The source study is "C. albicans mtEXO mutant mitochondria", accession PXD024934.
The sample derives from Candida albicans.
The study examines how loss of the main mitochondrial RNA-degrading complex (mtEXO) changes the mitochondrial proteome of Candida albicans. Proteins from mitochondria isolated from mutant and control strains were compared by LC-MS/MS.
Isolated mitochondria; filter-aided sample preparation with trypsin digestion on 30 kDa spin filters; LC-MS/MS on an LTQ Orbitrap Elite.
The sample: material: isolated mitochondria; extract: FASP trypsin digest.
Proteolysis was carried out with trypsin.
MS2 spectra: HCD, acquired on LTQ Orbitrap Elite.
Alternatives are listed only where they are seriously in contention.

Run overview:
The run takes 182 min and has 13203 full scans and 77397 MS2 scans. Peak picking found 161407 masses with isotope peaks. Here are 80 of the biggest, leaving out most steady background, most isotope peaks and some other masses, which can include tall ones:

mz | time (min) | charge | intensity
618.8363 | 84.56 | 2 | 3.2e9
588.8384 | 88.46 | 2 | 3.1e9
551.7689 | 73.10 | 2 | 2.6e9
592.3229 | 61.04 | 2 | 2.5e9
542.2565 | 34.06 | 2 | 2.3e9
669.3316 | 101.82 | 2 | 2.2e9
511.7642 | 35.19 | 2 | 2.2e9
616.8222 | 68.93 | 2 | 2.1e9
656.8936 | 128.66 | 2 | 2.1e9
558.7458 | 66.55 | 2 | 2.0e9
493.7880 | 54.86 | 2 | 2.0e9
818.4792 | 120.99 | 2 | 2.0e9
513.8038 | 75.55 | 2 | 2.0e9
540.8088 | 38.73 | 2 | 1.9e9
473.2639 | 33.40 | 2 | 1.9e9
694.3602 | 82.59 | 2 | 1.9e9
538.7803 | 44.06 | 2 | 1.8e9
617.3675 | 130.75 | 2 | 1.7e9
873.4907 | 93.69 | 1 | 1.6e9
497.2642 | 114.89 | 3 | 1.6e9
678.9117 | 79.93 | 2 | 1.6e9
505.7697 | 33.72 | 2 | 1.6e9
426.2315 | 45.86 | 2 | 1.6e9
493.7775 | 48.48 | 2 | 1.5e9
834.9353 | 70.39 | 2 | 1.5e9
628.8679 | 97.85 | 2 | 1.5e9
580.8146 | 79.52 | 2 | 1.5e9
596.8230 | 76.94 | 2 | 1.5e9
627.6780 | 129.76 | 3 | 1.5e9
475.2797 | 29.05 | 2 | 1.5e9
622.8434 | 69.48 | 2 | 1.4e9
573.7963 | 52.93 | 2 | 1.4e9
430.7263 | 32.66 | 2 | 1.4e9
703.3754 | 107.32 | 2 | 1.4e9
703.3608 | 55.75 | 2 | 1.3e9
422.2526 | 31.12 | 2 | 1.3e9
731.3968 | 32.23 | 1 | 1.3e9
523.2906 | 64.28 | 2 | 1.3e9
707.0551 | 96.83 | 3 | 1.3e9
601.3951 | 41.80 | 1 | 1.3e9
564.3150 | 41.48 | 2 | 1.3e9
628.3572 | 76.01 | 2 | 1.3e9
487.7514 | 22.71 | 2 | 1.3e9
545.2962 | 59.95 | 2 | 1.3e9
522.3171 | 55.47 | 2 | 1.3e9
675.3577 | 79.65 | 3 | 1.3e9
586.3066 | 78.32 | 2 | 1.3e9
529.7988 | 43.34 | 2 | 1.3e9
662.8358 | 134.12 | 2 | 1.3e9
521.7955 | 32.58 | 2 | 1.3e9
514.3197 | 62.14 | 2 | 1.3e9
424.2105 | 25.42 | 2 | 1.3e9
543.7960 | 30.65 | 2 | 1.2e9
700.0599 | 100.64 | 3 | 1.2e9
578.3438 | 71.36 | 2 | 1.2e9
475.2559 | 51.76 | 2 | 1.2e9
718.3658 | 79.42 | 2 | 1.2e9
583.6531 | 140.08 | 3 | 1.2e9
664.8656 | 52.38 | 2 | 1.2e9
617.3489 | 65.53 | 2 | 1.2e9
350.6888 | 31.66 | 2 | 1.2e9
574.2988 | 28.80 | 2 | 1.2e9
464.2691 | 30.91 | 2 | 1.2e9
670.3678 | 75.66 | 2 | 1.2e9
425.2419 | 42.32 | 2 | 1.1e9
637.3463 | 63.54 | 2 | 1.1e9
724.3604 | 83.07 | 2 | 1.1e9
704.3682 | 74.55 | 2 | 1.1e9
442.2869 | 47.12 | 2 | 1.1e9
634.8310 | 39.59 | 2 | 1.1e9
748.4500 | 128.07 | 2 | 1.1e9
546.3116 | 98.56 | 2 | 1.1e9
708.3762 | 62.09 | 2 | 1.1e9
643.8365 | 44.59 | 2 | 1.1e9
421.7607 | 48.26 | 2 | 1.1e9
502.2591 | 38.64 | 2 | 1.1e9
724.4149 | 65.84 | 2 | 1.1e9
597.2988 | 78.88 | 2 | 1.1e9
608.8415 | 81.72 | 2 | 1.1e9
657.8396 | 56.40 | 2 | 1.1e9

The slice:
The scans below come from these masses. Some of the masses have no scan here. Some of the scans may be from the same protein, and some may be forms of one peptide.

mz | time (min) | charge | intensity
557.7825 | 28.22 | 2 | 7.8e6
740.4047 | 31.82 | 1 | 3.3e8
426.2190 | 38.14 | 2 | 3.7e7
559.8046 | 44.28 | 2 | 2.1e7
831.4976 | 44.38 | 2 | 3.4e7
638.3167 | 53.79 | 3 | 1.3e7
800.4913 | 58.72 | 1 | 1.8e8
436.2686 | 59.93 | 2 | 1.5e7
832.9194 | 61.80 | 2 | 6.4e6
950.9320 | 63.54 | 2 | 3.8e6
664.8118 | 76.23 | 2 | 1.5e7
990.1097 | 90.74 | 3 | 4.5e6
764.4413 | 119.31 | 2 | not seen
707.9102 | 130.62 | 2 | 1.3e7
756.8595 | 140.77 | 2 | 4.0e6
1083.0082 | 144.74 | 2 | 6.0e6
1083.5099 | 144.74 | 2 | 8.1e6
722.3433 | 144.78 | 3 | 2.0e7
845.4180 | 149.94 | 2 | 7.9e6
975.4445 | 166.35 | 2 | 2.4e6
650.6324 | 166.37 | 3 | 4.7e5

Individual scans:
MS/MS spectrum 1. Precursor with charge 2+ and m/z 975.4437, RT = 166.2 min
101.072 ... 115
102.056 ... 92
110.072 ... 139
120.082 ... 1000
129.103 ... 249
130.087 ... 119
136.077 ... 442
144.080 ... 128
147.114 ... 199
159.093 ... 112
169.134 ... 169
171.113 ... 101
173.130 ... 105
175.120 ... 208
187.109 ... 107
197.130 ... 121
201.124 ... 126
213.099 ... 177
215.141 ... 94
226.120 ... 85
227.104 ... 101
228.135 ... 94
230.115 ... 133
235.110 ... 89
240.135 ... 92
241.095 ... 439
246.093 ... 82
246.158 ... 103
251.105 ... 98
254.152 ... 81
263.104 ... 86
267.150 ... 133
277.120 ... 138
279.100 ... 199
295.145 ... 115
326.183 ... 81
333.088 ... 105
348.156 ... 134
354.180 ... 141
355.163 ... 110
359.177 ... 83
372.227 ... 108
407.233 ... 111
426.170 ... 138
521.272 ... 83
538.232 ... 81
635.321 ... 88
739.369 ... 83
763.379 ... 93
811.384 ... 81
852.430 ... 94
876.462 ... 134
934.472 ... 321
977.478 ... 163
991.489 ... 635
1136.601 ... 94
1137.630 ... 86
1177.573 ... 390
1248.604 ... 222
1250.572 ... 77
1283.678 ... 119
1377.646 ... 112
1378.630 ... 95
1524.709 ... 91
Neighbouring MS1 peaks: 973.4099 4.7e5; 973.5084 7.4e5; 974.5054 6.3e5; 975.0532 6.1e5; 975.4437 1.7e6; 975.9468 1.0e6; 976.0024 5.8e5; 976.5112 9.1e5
Interpreted peaks:
* 175.12 = y1
* 246.16 = y2
* 934.47 = y8
* 991.49 = y9
* 1177.57 = y10
* 1248.60 = y11
* 1377.65 = y12
* 1524.71 = y13
* 279.10 = b2
* 426.17 = b3
* 251.11 = a2
* 169.13 = PV-CO internal
* 197.13 = PV internal
* 235.11 = DF-CO internal
* 254.15 = GPV internal
* 263.10 = DF internal
* 267.15 = FF-CO internal
* 277.12 = FE internal
* 295.15 = FF internal
* 348.16 = FEA internal
* 102.06 = Imm-E
* 120.08 = Imm-F
* 136.08 = Imm-Y
* 159.09 = Imm-W
Top candidate: YDFFEAWGPVFESEAR (0.99)
Source protein: Zuotin (ZUO1, Q5AF98)

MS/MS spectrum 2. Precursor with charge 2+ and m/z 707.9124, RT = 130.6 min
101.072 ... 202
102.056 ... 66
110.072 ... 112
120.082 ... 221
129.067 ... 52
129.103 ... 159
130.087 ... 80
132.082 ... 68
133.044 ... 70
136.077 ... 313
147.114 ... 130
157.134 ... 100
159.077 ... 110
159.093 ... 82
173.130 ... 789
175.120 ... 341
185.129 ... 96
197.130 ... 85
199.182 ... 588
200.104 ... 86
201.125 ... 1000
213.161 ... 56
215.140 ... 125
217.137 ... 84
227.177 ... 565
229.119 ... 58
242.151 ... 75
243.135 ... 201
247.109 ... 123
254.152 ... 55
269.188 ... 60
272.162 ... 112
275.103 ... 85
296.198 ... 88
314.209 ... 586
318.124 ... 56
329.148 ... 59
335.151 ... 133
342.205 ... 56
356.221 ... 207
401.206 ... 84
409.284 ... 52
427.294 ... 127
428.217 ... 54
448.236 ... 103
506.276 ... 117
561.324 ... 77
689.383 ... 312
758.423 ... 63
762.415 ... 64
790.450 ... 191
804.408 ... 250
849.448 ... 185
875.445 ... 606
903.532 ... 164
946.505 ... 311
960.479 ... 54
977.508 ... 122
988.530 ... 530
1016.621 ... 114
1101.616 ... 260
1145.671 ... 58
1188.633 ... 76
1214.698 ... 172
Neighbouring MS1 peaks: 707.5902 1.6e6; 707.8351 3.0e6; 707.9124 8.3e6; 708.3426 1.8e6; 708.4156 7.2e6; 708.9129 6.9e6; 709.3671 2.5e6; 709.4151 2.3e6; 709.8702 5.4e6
Interpreted peaks:
* 175.12 = y1
* 335.15 = y2
* 448.24 = y3
* 561.32 = y4
* 689.38 = y5
* 804.41 = y6
* 875.45 = y7
* 988.53 = y8
* 1101.62 = y9
* 1214.70 = y10
* 201.13 = b2
* 314.21 = b3
* 427.29 = b4
* 318.12 = y2-NH3
* 296.20 = b3-H2O
* 409.28 = b4-H2O
* 173.13 = a2
* 157.13 = LA-CO internal
* 185.13 = LA internal
* 199.18 = LL-CO internal
* 213.16 = VL internal
* 227.18 = LL internal
* 242.15 = QL internal
* 428.22 = LADQ internal
* 101.07 = Imm-Q
* 133.04 = Imm-C(cam)
Top candidate: TVLLLADQLIC[Carbamidomethyl]R (0.99)
Source protein: non-specific serine/threonine protein kinase (FOB64_001945, A0A8H6F4A5)
Likely also present: SALELLTNSVLTR, 2+, precursor 708.91. Ions: b2 159.08, b3 272.16, b4 401.21, y7 790.45, y8 903.53, y9 1016.62

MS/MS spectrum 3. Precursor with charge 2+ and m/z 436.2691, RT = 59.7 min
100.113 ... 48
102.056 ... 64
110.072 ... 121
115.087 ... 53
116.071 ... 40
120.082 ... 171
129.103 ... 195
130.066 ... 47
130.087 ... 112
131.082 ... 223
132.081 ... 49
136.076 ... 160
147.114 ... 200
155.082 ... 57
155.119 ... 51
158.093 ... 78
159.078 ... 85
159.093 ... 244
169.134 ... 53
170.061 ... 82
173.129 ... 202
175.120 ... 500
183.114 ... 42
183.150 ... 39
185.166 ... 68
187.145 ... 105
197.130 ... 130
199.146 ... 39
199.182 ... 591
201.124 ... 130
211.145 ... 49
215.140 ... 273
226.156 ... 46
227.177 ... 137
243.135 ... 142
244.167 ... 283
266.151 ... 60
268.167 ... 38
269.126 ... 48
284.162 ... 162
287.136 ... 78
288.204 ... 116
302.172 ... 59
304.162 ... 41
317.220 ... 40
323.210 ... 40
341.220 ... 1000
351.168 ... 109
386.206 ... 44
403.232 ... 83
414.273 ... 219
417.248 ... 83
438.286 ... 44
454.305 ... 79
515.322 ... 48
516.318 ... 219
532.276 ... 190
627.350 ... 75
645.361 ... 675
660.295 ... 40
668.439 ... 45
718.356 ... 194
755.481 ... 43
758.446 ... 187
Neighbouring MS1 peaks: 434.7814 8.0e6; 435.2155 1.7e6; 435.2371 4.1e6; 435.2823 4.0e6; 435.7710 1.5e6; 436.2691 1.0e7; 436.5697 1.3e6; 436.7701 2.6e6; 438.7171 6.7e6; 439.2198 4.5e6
Interpreted peaks:
* 175.12 = y1
* 304.16 = y2
* 403.23 = y3
* 516.32 = y4
* 645.36 = y5
* 758.45 = y6
* 227.18 = b2
* 158.09 = y1-NH3
* 287.14 = y2-NH3
* 386.21 = y3-NH3
* 627.35 = y5-H2O
* 199.18 = a2
* 102.06 = Imm-E
Top candidate: IIELVER (0.99)
Source protein: Zuotin (ZUO1, Q5AF98)

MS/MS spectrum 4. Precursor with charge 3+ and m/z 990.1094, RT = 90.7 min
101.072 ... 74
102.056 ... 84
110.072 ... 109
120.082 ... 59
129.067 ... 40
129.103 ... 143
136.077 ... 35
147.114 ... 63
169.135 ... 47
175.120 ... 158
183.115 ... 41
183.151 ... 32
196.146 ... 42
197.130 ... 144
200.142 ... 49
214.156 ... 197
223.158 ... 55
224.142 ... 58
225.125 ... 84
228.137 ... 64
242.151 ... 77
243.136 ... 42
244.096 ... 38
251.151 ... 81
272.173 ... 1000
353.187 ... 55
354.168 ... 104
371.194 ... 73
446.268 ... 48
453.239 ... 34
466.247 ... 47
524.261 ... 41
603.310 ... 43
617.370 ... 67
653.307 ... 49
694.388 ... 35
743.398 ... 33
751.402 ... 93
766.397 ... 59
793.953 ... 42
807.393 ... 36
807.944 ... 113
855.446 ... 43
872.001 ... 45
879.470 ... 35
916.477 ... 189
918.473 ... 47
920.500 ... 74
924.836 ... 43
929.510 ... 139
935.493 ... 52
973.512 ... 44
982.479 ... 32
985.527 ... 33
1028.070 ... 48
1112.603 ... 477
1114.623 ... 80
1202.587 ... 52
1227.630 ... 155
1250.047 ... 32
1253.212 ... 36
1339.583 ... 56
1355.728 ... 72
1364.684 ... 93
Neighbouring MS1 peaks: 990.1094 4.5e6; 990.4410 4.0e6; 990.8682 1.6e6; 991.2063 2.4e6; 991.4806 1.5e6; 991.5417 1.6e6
Interpreted peaks:
* 175.12 = y1
* 272.17 = y2
* 524.26 = y4
* 653.31 = y5
* 766.40 = y6
* 879.47 = y7
* 242.15 = b2
* 371.19 = b3
* 224.14 = b2-H2O
* 225.13 = b2-NH3
* 353.19 = b3-H2O
* 354.17 = b3-NH3
* 453.24 = b4-NH3
* 1339.58 = b12-H2O
* 101.07 = a1
* 214.16 = a2
* 102.06 = Imm-E
* 110.07 = Imm-H
Top candidate: QIEVNEDEDLGDEEQSEELLEHDPR via the M+1 peak (0.85)
Source protein: Zuotin (ZUO1, Q5AF98)

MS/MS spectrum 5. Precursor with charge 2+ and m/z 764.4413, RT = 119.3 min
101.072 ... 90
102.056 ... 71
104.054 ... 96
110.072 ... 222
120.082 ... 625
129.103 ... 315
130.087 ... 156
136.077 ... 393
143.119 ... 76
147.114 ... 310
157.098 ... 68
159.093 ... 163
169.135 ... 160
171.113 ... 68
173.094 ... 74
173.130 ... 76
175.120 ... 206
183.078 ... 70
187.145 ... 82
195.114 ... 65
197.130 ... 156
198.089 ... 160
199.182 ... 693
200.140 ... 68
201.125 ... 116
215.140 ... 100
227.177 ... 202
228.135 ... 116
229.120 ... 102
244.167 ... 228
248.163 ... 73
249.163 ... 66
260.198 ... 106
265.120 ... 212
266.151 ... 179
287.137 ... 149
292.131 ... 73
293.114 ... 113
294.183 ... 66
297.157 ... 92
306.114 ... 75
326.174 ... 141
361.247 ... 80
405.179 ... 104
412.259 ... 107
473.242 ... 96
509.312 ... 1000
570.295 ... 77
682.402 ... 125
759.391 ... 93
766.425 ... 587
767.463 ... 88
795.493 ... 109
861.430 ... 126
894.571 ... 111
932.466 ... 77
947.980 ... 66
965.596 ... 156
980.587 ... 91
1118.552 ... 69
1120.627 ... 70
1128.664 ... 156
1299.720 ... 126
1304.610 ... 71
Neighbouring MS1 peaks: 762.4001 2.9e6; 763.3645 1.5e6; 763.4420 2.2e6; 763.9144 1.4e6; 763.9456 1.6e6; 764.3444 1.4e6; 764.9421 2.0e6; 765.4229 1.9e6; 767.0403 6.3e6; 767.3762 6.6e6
Interpreted peaks:
* 175.12 = y1
* 682.40 = y6
* 795.49 = y7
* 894.57 = y8
* 965.60 = y9
* 1128.66 = y10
* 173.09 = b2
* 287.14 = b3
* 110.07 = Imm-H
* 136.08 = Imm-Y
Top candidate: TANLYAVLGLSHLR (0.99)
Source protein: Zuotin (ZUO1, Q5AF98)

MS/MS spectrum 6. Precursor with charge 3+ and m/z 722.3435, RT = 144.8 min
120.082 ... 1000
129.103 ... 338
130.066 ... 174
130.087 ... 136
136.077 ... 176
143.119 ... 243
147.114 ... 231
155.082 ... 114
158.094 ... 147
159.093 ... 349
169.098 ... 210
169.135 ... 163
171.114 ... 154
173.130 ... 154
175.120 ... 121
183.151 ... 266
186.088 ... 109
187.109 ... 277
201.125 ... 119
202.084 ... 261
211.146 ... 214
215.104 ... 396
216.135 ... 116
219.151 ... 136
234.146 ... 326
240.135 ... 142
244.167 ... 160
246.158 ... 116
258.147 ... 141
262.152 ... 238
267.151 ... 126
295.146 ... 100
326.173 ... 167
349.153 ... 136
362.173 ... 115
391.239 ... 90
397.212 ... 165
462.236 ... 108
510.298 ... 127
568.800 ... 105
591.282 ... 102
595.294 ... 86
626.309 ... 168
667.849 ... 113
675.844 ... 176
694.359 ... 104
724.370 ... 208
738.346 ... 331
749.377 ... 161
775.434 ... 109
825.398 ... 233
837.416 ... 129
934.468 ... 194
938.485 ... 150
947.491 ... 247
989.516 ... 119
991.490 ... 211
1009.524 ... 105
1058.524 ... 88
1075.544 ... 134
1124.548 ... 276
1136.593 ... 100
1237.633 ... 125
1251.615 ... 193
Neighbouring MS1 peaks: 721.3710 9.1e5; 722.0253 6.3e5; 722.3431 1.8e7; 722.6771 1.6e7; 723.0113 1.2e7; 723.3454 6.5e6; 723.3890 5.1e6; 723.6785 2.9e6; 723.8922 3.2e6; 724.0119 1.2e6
Relative to scan 1, the neutral mass is about 215.14 Da heavier. The peaks in common include scan 1's y1, y2, y8 and y9.
Interpreted peaks:
* 175.12 = y1
* 246.16 = y2
* 462.24 = y4
* 591.28 = y5
* 738.35 = y6
* 837.42 = y7
* 934.47 = y8
* 991.49 = y9
* 216.14 = b2
* 158.09 = y1-NH3
* 362.17 = b3-NH3
* 120.08 = Imm-F
* 136.08 = Imm-Y
* 159.09 = Imm-W
Top candidate: SKYDFFEAWGPVFESEAR (0.99)
Source protein: Zuotin (ZUO1, Q5AF98)

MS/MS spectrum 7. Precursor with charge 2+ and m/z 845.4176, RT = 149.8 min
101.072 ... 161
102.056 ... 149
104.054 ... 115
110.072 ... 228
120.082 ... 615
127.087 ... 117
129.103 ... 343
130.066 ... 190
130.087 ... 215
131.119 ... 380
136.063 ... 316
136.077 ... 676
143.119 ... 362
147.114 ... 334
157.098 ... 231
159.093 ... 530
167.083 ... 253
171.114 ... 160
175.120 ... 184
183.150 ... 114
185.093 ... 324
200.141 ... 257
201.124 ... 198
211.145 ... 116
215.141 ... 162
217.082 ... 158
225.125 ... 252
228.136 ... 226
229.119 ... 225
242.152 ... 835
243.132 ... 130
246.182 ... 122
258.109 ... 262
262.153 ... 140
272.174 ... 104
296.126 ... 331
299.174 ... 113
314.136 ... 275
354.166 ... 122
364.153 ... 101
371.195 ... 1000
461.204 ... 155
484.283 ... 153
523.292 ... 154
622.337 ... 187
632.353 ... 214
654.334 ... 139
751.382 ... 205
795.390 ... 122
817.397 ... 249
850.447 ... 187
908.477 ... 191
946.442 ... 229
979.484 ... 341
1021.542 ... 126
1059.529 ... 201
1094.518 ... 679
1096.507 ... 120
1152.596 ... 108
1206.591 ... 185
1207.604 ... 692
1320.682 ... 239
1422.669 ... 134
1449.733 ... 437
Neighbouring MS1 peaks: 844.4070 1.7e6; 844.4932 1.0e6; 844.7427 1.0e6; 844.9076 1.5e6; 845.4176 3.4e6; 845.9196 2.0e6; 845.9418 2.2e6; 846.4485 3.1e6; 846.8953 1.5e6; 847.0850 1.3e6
Interpreted peaks:
* 147.11 = y1
* 246.18 = y2
* 523.29 = y4
* 654.33 = y5
* 817.40 = y6
* 946.44 = y7
* 1059.53 = y8
* 1206.59 = y9
* 1422.67 = y11
* 171.11 = b2
* 129.10 = y1-H2O
* 130.09 = y1-NH3
* 143.12 = a2
* 296.13 = PSE-H2O internal
* 314.14 = PSE internal
* 364.15 = SEF internal
* 461.20 = PSEF internal
* 102.06 = Imm-E
* 104.05 = Imm-M
* 120.08 = Imm-F
* 136.08 = Imm-Y
Top candidate: GLPSEFLEYMNYVK (0.99)
Source protein: non-specific serine/threonine protein kinase (FOB64_001945, A0A8H6F4A5)
Likely also present: IQEIIDEVENFVSR, 2+, precursor 845.94. Ions: y1 175.12, b2 242.15, y2 262.15, b3 371.20, b4 484.28, y5 622.34, y6 751.38, y7 850.45, y9 1094.52, y10 1207.60, y11 1320.68, y12 1449.73

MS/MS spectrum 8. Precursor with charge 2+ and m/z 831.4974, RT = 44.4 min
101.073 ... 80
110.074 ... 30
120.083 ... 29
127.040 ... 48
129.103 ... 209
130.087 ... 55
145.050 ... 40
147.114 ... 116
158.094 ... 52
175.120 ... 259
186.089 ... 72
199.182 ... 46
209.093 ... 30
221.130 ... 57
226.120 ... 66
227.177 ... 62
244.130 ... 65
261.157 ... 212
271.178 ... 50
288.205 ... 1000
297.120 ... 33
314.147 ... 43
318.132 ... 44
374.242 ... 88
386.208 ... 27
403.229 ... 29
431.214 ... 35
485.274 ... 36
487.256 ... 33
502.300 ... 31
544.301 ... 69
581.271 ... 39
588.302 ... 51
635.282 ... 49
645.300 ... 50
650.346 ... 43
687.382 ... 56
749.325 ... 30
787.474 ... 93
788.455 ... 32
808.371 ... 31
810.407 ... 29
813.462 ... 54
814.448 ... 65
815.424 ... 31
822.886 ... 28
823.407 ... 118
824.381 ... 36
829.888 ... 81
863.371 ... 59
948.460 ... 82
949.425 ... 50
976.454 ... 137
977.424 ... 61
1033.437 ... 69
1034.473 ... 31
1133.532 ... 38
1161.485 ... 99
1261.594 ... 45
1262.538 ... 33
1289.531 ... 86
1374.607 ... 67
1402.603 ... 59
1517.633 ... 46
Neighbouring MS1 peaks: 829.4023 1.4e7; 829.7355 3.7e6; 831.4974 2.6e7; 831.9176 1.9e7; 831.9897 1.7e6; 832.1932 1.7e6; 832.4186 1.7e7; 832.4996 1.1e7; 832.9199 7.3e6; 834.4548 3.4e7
Interpreted peaks: no assignments
Top candidate: unknown

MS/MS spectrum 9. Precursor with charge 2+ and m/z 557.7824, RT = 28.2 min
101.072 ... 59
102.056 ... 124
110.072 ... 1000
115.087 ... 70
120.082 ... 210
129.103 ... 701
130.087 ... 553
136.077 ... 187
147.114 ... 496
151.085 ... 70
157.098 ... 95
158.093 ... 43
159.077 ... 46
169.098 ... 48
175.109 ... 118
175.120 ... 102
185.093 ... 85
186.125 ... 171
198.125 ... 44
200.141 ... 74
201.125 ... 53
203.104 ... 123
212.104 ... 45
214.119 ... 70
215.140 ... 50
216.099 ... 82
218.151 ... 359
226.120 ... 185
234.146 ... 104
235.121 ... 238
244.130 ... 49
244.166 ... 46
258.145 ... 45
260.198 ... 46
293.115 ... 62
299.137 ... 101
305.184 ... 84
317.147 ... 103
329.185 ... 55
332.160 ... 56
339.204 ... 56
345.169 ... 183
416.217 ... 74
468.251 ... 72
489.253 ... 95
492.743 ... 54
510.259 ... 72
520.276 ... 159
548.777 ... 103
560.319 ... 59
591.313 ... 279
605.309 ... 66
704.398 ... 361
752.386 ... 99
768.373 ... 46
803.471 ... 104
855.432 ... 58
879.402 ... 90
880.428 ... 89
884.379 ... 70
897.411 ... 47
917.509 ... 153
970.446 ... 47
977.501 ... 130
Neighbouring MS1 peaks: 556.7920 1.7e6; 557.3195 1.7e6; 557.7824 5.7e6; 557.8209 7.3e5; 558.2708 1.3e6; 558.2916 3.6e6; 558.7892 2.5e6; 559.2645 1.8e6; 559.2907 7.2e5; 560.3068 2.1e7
Interpreted peaks:
* 147.11 = y1
* 218.15 = y2
* 510.26 = y4
* 752.39 = y6
* 977.50 = y8
* 489.25 = y8++
* 235.12 = b2
* 605.31 = b5
* 768.37 = b6
* 897.41 = b7
* 129.10 = y1-H2O
* 130.09 = y1-NH3
* 200.14 = y2-H2O
* 201.13 = y2-NH3
* 329.19 = y3-H2O
* 345.17 = b3-H2O
* 879.40 = b7-H2O
* 548.78 = precursor-H2O++
* 198.13 = PQ-CO internal
* 226.12 = PQ internal
* 293.12 = EY internal
* 339.20 = PQL internal
* 468.25 = PQLE internal
* 101.07 = Imm-Q
* 102.06 = Imm-E
* 110.07 = Imm-H
* 136.08 = Imm-Y
Top candidate: HPQLEYEAK (0.99)
Source protein: non-specific serine/threonine protein kinase (FOB64_001945, A0A8H6F4A5)

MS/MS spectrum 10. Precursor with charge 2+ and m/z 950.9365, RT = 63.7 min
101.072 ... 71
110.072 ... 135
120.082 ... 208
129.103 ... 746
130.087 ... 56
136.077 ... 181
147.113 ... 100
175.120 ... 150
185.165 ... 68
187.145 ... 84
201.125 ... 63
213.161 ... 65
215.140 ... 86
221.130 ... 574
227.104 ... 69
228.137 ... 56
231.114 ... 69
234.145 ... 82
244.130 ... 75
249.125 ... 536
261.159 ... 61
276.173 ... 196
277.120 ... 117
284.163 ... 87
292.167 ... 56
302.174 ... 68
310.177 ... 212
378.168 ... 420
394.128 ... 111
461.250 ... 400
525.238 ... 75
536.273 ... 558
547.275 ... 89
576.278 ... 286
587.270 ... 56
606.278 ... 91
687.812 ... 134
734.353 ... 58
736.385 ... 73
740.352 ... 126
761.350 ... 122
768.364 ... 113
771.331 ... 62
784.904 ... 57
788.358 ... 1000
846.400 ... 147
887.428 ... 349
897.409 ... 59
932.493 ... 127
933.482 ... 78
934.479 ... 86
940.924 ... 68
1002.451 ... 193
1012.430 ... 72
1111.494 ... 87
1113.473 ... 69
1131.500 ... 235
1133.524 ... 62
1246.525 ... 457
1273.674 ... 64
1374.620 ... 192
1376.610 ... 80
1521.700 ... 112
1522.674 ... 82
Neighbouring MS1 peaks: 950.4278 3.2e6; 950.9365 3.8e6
Interpreted peaks:
* 175.12 = y1
* 461.25 = y4
* 576.28 = y5
* 788.36 = y7
* 887.43 = y8
* 1002.45 = y9
* 1131.50 = y10
* 1246.53 = y11
* 1374.62 = y12
* 687.81 = y12++
* 1521.70 = y13
* 761.35 = y13++
* 249.13 = b2
* 378.17 = b3
* 525.24 = b4
* 768.36 = b6
* 897.41 = b7
* 1012.43 = b8
* 1111.49 = b9
* 771.33 = y7-NH3
* 231.11 = b2-H2O
* 221.13 = a2
* 940.92 = precursor-H2O++
* 244.13 = KD internal
* 276.17 = FK internal
* 277.12 = FE internal
* 120.08 = Imm-F
Top candidate: TFEFKDEDVPDDTANR via the M+2 peak (0.99)
Source protein: Zuotin (ZUO1, Q5AF98)

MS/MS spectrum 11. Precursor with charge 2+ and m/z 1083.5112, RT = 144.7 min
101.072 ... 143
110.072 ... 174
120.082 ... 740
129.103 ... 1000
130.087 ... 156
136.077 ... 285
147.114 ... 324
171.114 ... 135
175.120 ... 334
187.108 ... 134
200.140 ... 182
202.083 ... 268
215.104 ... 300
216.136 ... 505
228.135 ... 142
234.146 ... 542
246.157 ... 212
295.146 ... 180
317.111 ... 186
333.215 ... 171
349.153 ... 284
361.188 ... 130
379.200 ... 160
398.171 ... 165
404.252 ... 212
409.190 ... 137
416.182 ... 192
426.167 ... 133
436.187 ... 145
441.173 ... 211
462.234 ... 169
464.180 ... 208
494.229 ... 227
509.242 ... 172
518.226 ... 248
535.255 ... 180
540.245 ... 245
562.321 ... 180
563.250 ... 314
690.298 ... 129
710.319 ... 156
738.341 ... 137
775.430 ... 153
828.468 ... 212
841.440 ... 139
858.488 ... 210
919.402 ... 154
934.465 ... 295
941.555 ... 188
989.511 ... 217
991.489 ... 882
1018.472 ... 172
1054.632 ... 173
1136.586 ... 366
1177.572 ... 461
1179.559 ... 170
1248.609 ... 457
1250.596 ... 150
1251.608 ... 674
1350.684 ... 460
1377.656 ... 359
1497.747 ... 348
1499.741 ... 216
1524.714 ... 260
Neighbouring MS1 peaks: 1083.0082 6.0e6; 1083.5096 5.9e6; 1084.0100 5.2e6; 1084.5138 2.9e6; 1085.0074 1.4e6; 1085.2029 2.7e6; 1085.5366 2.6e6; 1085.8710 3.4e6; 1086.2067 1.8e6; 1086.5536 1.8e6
Interpreted peaks:
* 175.12 = y1
* 246.16 = y2
* 462.23 = y4
* 738.34 = y6
* 934.47 = y8
* 991.49 = y9
* 1177.57 = y10
* 1248.61 = y11
* 1377.66 = y12
* 1524.71 = y13
* 216.14 = b2
* 379.20 = b3
* 494.23 = b4
* 361.19 = b3-H2O
* 426.17 = YDF internal
* 120.08 = Imm-F
* 136.08 = Imm-Y
Top candidate: SKYDFFEAWGPVFESEAR via the M+1 peak (0.99)
Source protein: Zuotin (ZUO1, Q5AF98)

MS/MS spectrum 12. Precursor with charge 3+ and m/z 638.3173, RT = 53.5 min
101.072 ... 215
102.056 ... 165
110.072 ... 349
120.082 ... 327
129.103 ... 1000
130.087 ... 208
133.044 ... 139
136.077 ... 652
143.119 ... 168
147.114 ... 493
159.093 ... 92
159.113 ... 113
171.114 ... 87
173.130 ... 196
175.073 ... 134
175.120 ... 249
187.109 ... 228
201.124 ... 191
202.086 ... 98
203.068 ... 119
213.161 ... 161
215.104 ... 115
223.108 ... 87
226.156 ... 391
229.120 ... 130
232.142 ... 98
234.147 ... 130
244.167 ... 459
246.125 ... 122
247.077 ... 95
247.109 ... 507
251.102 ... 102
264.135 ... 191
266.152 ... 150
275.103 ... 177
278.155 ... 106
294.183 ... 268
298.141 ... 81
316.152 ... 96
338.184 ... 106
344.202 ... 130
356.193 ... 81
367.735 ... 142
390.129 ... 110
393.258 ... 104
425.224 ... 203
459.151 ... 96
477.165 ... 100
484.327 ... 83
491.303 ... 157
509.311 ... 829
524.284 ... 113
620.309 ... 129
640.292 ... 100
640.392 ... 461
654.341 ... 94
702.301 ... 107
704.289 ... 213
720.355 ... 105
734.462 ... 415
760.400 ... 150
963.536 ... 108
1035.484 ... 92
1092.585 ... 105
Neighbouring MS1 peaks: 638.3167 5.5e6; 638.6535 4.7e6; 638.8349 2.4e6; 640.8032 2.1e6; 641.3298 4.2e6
Interpreted peaks:
* 147.11 = y1
* 244.17 = y2
* 509.31 = y5
* 734.46 = y7
* 367.74 = y7++
* 963.54 = y9
* 1092.59 = y10
* 129.10 = y1-H2O
* 130.09 = y1-NH3
* 226.16 = y2-H2O
* 275.10 = b2-NH3
* 390.13 = b3-NH3
* 477.17 = b4-NH3
* 704.29 = b6-H2O
* 101.07 = a1
* 264.14 = a2
* 266.15 = PPA internal
* 298.14 = DSI-H2O internal
* 316.15 = DSI internal
* 491.30 = PKPPA internal
* 102.06 = Imm-E
* 136.08 = Imm-Y
Top candidate: QYDSIDVENDPKPPAPK (0.90)
Source protein: Zuotin (ZUO1, Q5AF98)

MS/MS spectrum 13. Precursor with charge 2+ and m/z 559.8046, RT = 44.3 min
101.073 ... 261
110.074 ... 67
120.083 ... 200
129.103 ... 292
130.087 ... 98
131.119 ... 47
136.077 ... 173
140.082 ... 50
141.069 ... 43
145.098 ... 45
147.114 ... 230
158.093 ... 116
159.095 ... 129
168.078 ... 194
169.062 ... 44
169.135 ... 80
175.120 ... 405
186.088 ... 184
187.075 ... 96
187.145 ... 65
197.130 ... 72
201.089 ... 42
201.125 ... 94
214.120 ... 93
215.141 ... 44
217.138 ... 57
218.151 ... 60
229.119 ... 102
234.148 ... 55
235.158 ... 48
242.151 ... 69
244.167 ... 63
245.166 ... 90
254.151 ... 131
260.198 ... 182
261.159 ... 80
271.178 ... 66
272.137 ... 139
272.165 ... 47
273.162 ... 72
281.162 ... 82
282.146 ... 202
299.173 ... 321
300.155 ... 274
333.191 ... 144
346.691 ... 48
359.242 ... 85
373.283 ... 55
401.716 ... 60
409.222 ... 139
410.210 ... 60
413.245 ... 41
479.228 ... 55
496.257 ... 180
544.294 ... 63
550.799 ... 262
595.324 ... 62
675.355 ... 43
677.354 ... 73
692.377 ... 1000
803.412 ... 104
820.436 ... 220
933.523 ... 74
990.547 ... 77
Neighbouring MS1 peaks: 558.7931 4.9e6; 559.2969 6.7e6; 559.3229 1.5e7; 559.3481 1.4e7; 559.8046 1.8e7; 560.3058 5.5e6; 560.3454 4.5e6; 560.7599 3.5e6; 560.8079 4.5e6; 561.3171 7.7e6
Interpreted peaks:
* 175.12 = y1
* 333.19 = y3
* 496.26 = y4
* 595.32 = y5
* 692.38 = y6
* 346.69 = y6++
* 820.44 = y7
* 933.52 = y8
* 990.55 = y9
* 186.09 = b2
* 299.17 = b3
* 479.23 = y4-NH3
* 675.36 = y6-NH3
* 803.41 = y7-NH3
* 401.72 = y7-H2O++
* 168.08 = b2-H2O
* 169.06 = b2-NH3
* 281.16 = b3-H2O
* 282.15 = b3-NH3
* 409.22 = b4-H2O
* 410.21 = b4-NH3
* 101.07 = a1
* 158.09 = a2
* 271.18 = a3
* 550.80 = precursor-H2O++
* 169.14 = PV-CO internal
* 197.13 = PV internal
* 242.15 = LQ internal
* 136.08 = Imm-Y
Top candidate: QGLQPVYGTR (0.99)
Source protein: Rcr2p (CAALFM_C208830WA, A0A1D8PID0)

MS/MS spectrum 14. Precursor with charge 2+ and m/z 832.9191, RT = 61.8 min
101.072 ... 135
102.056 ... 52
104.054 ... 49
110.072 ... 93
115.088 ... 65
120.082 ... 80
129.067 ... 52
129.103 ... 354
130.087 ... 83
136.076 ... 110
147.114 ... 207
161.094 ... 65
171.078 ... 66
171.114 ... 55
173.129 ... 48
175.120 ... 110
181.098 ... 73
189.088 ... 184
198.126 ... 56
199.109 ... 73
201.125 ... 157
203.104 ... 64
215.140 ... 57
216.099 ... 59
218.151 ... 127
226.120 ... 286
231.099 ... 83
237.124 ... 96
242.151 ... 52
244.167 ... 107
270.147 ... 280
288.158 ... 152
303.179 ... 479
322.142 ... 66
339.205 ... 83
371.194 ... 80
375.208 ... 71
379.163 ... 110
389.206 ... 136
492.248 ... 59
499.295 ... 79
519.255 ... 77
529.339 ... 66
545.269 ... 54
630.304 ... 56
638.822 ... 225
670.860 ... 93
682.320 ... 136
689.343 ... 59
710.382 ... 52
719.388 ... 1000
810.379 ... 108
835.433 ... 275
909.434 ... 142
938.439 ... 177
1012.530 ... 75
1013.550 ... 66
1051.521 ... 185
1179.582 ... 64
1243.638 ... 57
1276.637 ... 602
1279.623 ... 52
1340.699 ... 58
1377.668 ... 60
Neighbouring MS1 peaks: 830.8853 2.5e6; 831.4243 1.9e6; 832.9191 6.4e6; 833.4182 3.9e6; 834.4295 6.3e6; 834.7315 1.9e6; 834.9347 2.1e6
Interpreted peaks:
* 175.12 = y1
* 303.18 = y2
* 519.26 = y4
* 682.32 = y5
* 810.38 = y6
* 938.44 = y7
* 1051.52 = y8
* 1179.58 = y9
* 1276.64 = y10
* 638.82 = y10++
* 689.34 = y11++
* 189.09 = b2
* 288.16 = b3
* 389.21 = b4
* 630.30 = y10-NH3++
* 171.08 = b2-H2O
* 270.15 = b3-H2O
* 371.19 = b4-H2O
* 710.38 = b7-NH3
* 161.09 = a2
* 171.11 = TP-CO internal
* 173.13 = VT-CO internal
* 181.10 = TP-H2O internal
* 198.13 = PQ-CO internal
* 199.11 = TP internal
* 201.13 = VT internal
* 226.12 = PQ internal
* 242.15 = QL internal
* 339.21 = PQL internal
* 101.07 = Imm-Q
* 136.08 = Imm-Y
Top candidate: TSVTPQLQQYTDQR (0.99)
Source protein: non-specific serine/threonine protein kinase (FOB64_001945, A0A8H6F4A5)

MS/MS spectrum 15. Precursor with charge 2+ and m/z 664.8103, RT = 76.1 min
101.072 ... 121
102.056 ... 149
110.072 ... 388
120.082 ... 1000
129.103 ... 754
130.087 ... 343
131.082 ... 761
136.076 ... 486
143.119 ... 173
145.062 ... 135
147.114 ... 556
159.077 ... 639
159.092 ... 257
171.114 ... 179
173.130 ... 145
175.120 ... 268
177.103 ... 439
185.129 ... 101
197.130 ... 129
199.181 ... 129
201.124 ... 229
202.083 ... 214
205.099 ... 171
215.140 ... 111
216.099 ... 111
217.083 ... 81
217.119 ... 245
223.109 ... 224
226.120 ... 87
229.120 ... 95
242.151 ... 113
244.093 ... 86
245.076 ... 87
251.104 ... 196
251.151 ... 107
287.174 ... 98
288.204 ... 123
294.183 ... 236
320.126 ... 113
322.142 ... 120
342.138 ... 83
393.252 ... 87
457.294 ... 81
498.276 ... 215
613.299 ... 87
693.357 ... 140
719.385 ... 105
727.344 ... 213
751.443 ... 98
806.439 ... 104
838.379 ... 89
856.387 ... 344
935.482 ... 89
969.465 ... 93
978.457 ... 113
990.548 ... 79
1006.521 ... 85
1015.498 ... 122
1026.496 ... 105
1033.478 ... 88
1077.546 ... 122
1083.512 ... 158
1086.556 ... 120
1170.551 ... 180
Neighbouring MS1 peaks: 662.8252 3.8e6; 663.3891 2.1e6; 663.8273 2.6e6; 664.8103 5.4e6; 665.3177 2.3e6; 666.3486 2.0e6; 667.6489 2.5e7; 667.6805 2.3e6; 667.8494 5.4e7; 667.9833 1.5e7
Interpreted peaks:
* 147.11 = y1
* 294.18 = y2
* 498.28 = y4
* 613.30 = y5
* 727.34 = y6
* 856.39 = y7
* 969.47 = y8
* 1026.50 = y9
* 1083.51 = y10
* 1170.55 = y11
* 159.08 = b2
* 129.10 = y1-H2O
* 130.09 = y1-NH3
* 838.38 = y7-H2O
* 342.14 = b5-H2O
* 131.08 = a2
* 202.08 = SGG internal
* 216.10 = ASG internal
* 320.13 = DGF internal
* 102.06 = Imm-E
* 120.08 = Imm-F
Top candidate: SASGGLENDGFFK (0.99)
Source protein: Zuotin (ZUO1, Q5AF98)

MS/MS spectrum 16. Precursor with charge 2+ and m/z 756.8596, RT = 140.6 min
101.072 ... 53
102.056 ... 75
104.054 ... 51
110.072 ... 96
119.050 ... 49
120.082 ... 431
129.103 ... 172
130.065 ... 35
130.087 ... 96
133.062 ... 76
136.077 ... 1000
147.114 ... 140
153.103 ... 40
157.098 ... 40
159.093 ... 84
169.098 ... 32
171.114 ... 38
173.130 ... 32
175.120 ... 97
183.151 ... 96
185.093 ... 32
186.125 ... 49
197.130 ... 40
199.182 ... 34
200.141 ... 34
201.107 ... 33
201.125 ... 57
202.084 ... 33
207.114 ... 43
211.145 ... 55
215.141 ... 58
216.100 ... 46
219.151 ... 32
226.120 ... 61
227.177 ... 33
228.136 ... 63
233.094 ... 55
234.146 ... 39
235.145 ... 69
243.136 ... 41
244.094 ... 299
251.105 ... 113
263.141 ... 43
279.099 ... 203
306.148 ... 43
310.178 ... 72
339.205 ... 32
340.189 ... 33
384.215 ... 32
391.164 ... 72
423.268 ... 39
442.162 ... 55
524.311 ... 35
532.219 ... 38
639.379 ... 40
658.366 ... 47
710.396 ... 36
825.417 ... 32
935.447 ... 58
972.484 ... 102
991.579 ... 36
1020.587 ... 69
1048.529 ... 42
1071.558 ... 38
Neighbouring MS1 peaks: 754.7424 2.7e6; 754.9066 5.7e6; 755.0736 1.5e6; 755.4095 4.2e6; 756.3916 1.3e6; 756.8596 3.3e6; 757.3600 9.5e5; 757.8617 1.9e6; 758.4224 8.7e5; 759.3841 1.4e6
Interpreted peaks:
* 147.11 = y1
* 310.18 = y2
* 423.27 = y3
* 524.31 = y4
* 710.40 = y5
* 825.42 = y6
* 972.48 = y7
* 1071.56 = y8
* 279.10 = b2
* 442.16 = b3
* 129.10 = y1-H2O
* 130.09 = y1-NH3
* 251.11 = a2
* 197.13 = TL-H2O internal
* 215.14 = TL internal
* 235.15 = YV-CO internal
* 263.14 = YV internal
* 120.08 = Imm-F
* 136.08 = Imm-Y
* 159.09 = Imm-W
Top candidate: YDYVFDWTLYK (0.99)
Source protein: non-specific serine/threonine protein kinase (FOB64_001945, A0A8H6F4A5)

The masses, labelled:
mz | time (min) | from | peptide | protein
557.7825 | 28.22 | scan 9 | HPQLEYEAK | non-specific serine/threonine protein kinase (A0A8H6F4A5)
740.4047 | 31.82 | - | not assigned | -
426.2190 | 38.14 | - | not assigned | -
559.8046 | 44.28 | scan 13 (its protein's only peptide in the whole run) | QGLQPVYGTR | Rcr2p (A0A1D8PID0) (rests on one peptide)
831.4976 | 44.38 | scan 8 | not assigned | -
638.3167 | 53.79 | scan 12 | QYDSIDVENDPKPPAPK | ZUO1
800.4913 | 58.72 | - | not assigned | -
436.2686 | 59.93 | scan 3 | IIELVER | ZUO1
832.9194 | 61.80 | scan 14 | TSVTPQLQQYTDQR | non-specific serine/threonine protein kinase (A0A8H6F4A5)
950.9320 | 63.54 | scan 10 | TFEFKDEDVPDDTANR via the M+2 peak | ZUO1
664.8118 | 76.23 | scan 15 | SASGGLENDGFFK | ZUO1
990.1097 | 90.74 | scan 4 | QIEVNEDEDLGDEEQSEELLEHDPR via the M+1 peak | ZUO1
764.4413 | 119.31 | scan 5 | TANLYAVLGLSHLR | ZUO1
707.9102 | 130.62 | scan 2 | TVLLLADQLIC[Carbamidomethyl]R | non-specific serine/threonine protein kinase (A0A8H6F4A5)
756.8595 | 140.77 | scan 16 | YDYVFDWTLYK | non-specific serine/threonine protein kinase (A0A8H6F4A5)
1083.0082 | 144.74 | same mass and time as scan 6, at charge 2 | SKYDFFEAWGPVFESEAR | ZUO1
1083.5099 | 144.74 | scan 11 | SKYDFFEAWGPVFESEAR via the M+1 peak | ZUO1
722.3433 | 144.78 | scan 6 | SKYDFFEAWGPVFESEAR | ZUO1
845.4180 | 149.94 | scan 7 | GLPSEFLEYMNYVK | non-specific serine/threonine protein kinase (A0A8H6F4A5)
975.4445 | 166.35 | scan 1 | YDFFEAWGPVFESEAR | ZUO1
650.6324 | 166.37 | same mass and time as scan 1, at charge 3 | YDFFEAWGPVFESEAR | ZUO1

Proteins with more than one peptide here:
- Scans 1, 3, 4, 5, 6, 10, 11, 12 and 15: 8 peptides of Zuotin (ZUO1, Q5AF98). These scans cover residues 61-85, 89-102, 127-139, 156-190, 225-240 and 265-271 of its 427 residues.
- Scans 2, 7, 9, 14 and 16: 5 peptides of non-specific serine/threonine protein kinase (FOB64_001945, A0A8H6F4A5). These scans cover residues 46-54, 104-115, 243-256, 284-294 and 384-397 of its 433 residues.